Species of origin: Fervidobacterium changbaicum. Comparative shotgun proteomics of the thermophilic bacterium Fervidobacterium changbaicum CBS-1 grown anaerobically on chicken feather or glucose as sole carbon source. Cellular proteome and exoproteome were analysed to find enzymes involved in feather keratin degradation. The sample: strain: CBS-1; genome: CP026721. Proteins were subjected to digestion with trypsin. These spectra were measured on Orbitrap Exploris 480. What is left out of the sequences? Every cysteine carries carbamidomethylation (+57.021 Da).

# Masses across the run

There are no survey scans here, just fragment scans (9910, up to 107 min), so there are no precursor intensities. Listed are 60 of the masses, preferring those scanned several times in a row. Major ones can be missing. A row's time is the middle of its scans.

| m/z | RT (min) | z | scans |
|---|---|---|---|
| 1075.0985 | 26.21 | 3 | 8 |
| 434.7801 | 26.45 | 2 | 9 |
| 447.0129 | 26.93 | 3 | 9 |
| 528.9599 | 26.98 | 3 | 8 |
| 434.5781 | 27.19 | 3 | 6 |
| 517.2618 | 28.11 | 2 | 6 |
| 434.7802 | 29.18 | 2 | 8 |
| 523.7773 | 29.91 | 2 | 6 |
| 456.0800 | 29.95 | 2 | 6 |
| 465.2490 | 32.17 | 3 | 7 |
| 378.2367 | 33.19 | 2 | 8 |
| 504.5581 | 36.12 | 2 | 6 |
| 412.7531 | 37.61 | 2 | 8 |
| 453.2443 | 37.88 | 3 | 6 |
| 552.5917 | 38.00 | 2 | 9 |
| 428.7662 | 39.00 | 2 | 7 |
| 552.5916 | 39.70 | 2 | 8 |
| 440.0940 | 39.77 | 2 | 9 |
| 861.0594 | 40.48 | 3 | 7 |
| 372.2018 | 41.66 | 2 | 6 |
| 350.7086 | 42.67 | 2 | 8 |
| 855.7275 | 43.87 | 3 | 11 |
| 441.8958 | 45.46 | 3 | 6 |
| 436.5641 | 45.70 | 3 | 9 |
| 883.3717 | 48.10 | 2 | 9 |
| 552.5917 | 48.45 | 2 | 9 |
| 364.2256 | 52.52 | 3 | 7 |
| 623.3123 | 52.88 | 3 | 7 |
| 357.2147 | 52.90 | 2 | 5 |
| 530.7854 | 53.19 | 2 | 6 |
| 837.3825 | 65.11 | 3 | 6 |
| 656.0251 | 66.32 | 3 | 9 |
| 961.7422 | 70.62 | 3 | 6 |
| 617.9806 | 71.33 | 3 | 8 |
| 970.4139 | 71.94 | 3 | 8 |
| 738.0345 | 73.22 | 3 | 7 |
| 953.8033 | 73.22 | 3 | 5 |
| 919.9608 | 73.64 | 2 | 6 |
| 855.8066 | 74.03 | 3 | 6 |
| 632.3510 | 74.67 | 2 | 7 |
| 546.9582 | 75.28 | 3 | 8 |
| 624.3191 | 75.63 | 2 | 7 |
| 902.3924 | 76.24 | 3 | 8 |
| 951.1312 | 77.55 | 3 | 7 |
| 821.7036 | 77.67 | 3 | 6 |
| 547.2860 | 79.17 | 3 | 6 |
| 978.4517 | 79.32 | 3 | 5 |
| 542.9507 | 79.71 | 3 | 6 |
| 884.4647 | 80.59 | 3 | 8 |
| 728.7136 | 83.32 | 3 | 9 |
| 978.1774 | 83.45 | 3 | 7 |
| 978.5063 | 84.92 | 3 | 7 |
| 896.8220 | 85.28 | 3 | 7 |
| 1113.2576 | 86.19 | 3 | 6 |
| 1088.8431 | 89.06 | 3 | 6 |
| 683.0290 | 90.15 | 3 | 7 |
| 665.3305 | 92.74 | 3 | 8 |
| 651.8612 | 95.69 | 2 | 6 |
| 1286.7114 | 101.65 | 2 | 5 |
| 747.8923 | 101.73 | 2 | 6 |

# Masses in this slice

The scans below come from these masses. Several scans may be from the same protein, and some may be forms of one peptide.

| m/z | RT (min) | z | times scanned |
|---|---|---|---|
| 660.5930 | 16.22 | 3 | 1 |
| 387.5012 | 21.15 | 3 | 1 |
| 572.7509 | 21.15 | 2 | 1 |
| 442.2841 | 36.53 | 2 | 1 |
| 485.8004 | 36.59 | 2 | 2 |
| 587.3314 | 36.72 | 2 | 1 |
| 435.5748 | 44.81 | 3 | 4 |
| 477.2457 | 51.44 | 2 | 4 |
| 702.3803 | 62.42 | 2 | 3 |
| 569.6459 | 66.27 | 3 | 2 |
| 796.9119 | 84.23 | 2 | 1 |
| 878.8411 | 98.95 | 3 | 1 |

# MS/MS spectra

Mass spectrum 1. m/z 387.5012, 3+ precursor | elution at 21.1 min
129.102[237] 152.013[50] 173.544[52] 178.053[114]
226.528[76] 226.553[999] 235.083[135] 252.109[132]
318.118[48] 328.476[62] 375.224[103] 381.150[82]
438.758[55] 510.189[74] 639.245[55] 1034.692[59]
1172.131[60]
Best match: NHEEEM[Oxidation]KDL
Match confidence: secure, 99%
What each peak is:
b2-NH3	235.08
b2	252.11
y3	375.22
b3	381.15
b4	510.19
b5	639.25

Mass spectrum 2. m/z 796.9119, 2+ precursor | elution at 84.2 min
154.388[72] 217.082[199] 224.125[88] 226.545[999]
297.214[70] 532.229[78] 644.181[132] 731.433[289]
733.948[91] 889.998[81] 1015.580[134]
Best match: TDVDFGNLPSLSSIK
Match confidence: uncertain, 60%
Could also be: anything else [uncertain, 40%]
What each peak is:
b2	217.08
y7	731.43
y10	1015.58

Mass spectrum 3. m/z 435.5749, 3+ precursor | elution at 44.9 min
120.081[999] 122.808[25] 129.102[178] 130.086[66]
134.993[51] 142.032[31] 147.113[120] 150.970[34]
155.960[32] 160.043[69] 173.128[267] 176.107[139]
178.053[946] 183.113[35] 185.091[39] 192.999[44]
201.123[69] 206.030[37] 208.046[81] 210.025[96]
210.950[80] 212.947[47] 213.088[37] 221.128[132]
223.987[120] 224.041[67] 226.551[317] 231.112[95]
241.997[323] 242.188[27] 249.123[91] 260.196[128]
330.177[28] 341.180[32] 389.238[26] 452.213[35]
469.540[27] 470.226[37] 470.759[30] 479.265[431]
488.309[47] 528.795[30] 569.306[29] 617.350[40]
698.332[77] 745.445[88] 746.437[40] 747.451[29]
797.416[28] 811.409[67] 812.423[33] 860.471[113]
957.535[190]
Best match: FTVPDKEVEIK
Match confidence: secure, 99%
What each peak is:
immonium F	120.08
y1-H2O	129.10
y1-NH3	130.09
y1	147.11
internal TV-CO	173.13
internal TV-H2O	183.11
internal PD-CO	185.09
internal TV	201.12
internal PD	213.09
a2	221.13
b2-H2O	231.11
b2	249.12
y2	260.20
b3-H2O	330.18
internal PDK	341.18
y3	389.24
internal PDKE	470.23
y8²⁺	479.27
y4	488.31
y9²⁺	528.80
y5	617.35
internal PDKEVE	698.33
y6	745.45
y7	860.47

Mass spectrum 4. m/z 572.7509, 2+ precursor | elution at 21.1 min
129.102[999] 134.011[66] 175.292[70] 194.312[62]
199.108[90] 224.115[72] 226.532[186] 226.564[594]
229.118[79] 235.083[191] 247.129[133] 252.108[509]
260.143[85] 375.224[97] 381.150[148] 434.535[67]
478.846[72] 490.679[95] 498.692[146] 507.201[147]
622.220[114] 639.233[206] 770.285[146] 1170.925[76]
Compared with scan 1, the neutral mass is about 15.99 Da lighter. Shared peaks include that scan's b2, b3, b5 and y3.
Best match: NHEEEMKDL
Match confidence: secure, 99%
What each peak is:
a2	224.12
y2-H2O	229.12
b2-NH3	235.08
y2	247.13
b2	252.11
internal MK	260.14
y3	375.22
b3	381.15
b8-NH3²⁺	498.69
b8²⁺	507.20
b5	639.23
b6	770.29

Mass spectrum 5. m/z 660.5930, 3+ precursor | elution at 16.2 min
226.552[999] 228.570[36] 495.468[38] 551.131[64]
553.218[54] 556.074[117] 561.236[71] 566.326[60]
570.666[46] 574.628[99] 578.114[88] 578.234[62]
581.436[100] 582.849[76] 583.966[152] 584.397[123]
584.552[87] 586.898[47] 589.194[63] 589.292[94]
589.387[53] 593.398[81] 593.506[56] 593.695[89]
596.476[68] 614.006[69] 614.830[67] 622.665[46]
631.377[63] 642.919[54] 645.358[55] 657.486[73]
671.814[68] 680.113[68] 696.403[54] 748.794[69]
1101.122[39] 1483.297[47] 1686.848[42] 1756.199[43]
Best match: none found

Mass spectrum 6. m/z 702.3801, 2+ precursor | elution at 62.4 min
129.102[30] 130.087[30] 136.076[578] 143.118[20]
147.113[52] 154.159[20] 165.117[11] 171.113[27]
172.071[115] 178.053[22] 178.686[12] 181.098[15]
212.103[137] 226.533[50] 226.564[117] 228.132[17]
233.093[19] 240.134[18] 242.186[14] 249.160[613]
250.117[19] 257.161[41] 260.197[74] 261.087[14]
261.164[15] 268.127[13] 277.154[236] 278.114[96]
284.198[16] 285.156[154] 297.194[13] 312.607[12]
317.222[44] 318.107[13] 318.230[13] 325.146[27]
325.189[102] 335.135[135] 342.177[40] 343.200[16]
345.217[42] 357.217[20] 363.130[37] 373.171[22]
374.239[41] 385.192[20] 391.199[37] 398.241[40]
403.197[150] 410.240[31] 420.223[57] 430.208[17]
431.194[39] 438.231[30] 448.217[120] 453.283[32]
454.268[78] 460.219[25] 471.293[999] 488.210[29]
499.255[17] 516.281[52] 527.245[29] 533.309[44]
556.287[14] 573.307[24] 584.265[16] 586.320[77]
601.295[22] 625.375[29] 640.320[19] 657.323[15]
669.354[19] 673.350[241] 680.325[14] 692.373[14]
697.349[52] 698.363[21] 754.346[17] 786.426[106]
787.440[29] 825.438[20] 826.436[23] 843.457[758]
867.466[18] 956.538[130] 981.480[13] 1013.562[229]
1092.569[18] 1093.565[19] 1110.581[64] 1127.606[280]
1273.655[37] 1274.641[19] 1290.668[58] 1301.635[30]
Best match: IYNGLGLSDPNLK
Match confidence: secure, 99%
What each peak is:
y1-H2O	129.10
y1-NH3	130.09
immonium Y	136.08
internal GL-CO	143.12
y1	147.11
internal GL	171.11
internal NG	172.07
internal PN	212.10
internal NL	228.13
y2-H2O	242.19
a2	249.16
internal YN-CO	250.12
y2	260.20
b2	277.15
internal YN	278.11
internal LGL	284.20
internal NGL	285.16
internal PNL	325.19
internal YNG	335.14
internal NGLG	342.18
y3-NH3	357.22
internal GLSD	373.17
y3	374.24
b3	391.20
a4	420.22
b4-H2O	430.21
b4-NH3	431.19
b4	448.22
y4-H2O	453.28
y4-NH3	454.27
y4	471.29
y5	586.32
b6-NH3	601.30
y6	673.35
y8-H2O	825.44
y8-NH3	826.44
y8	843.46
y9	956.54
y10	1013.56
y11-NH3	1110.58
y11	1127.61
y12	1290.67

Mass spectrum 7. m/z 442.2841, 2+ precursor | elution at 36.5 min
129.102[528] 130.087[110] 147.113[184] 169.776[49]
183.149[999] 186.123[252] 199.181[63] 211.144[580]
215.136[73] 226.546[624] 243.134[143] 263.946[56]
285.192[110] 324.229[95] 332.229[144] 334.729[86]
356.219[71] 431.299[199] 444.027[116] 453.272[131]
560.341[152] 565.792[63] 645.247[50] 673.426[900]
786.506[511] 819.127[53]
Best match: PLLEVGKK
Match confidence: secure, 99%
What each peak is:
y1-H2O	129.10
y1-NH3	130.09
y1	147.11
a2	183.15
internal GK	186.12
b2	211.14
internal LE	243.13
internal VGK	285.19
b3	324.23
y3	332.23
internal LLE	356.22
y4	431.30
b4	453.27
y5	560.34
y6	673.43
y7	786.51

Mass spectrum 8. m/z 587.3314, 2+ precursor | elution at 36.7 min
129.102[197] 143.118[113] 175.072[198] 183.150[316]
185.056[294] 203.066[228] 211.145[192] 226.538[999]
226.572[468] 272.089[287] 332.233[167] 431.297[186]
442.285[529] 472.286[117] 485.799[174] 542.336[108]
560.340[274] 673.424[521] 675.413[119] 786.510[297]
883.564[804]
Best match: DSSPLLEVGKK selected as M+1
Match confidence: secure, 99%
What each peak is:
y1-H2O	129.10
a2	175.07
internal PL-CO	183.15
b2-H2O	185.06
b2	203.07
internal PL	211.15
b3-H2O	272.09
y3	332.23
y4	431.30
y8²⁺	442.29
y9²⁺	485.80
y5-H2O	542.34
y5	560.34
y6	673.42
y7	786.51
y8	883.56

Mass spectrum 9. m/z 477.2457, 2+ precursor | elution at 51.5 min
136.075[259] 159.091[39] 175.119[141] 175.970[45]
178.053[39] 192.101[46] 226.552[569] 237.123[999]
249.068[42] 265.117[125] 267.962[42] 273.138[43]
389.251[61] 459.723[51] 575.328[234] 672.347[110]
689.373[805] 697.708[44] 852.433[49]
Best match: TYNWTLR
Match confidence: secure, 99%
What each peak is:
immonium Y	136.08
immonium W	159.09
y1	175.12
a2	237.12
b2	265.12
y3	389.25
y4	575.33
y5-NH3	672.35
y5	689.37
y6	852.43

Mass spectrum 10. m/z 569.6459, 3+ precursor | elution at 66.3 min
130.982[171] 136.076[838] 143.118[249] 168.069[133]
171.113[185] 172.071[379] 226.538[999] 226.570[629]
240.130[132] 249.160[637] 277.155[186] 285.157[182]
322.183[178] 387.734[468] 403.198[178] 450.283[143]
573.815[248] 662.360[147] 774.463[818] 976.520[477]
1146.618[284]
Relative to scan 6, the neutral mass is about 303.17 Da heavier. The peaks in common include that scan's b2. Shifted by that mass: scan 6's y1 to 450.28 (y3 here), y4 to 774.46 (y6 here), y6 to 976.52 (y8 here), y8 to 1146.62 (y10 here).
Best match: IYNGLGLSDPNLKFR
Match confidence: probable, 90%
What each peak is:
immonium Y	136.08
internal GL-CO	143.12
internal GL	171.11
internal NG	172.07
a2	249.16
b2	277.16
internal NGL	285.16
y2	322.18
y6²⁺	387.73
y3	450.28
y10²⁺	573.82
y6	774.46
y8	976.52
y10	1146.62

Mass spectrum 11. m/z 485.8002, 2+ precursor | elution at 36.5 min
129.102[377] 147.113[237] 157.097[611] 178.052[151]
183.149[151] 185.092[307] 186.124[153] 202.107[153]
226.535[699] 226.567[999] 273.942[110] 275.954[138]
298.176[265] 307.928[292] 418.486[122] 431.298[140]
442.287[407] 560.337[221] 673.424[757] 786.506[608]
Relative to scan 7, the neutral mass is about 87.03 Da heavier. The peaks in common include scan 7's y1, y4, y5, y6 and y7. Shifted by that mass: scan 7's b2 to 298.18 (b3 here).
Best match: SPLLEVGKK
Match confidence: secure, 99%
What each peak is:
y1-H2O	129.10
y1	147.11
a2	157.10
b2	185.09
internal GK	186.12
b3	298.18
y4	431.30
y8²⁺	442.29
y5	560.34
y6	673.42
y7	786.51

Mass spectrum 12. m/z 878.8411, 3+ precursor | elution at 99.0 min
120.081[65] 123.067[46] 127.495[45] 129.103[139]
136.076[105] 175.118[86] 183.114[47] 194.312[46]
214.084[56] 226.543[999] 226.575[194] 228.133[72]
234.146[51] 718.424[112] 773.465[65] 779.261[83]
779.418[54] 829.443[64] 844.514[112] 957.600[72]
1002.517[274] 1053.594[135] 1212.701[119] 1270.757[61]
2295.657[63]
Best match: LKANLEVDVAIAGAGPSALALAIELSK
Match confidence: uncertain, 60%
Could also be: anything else [uncertain, 40%]
What each peak is:
y1-H2O	129.10
y2	234.15
y7	773.47
y8	844.51
y9	957.60
b10	1053.59
y12	1212.70

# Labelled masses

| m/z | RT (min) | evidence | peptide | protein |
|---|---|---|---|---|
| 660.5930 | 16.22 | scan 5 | unassigned | - |
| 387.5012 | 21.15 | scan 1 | NHEEEM[Oxidation]KDL | KRT10 of Homo sapiens (or a close relative), a contaminant |
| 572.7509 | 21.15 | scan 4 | NHEEEMKDL | KRT10 of Homo sapiens (or a close relative), a contaminant |
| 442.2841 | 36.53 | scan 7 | PLLEVGKK | Ig-like domain (Group 3) (A0ABX5QRR5) |
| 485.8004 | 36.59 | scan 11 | SPLLEVGKK | Ig-like domain (Group 3) (A0ABX5QRR5) |
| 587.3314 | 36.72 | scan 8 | DSSPLLEVGKK selected as M+1 | Ig-like domain (Group 3) (A0ABX5QRR5) |
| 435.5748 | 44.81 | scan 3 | FTVPDKEVEIK | Ig-like domain (Group 3) (A0ABX5QRR5) |
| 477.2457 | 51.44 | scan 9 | TYNWTLR | Ig-like domain (Group 3) (A0ABX5QRR5) |
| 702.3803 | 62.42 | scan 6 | IYNGLGLSDPNLK | Ig-like domain (Group 3) (A0ABX5QRR5) |
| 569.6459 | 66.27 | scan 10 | IYNGLGLSDPNLKFR | Ig-like domain (Group 3) (A0ABX5QRR5) |
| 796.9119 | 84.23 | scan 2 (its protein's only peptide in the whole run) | TDVDFGNLPSLSSIK (uncertain) | ABC transporter substrate-binding protein (A0AAE5XCU7), if the peptide is right (rests on one peptide) |
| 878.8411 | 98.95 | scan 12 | LKANLEVDVAIAGAGPSALALAIELSK (uncertain) | - |

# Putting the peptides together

- Scans 3, 6, 7, 8, 9, 10 and 11: 7 peptides of Ig-like domain (Group 3) (CBS1_04245, A0ABX5QRR5). These scans cover residues 439-449, 550-560, 595-601 and 608-622 of its 656 residues.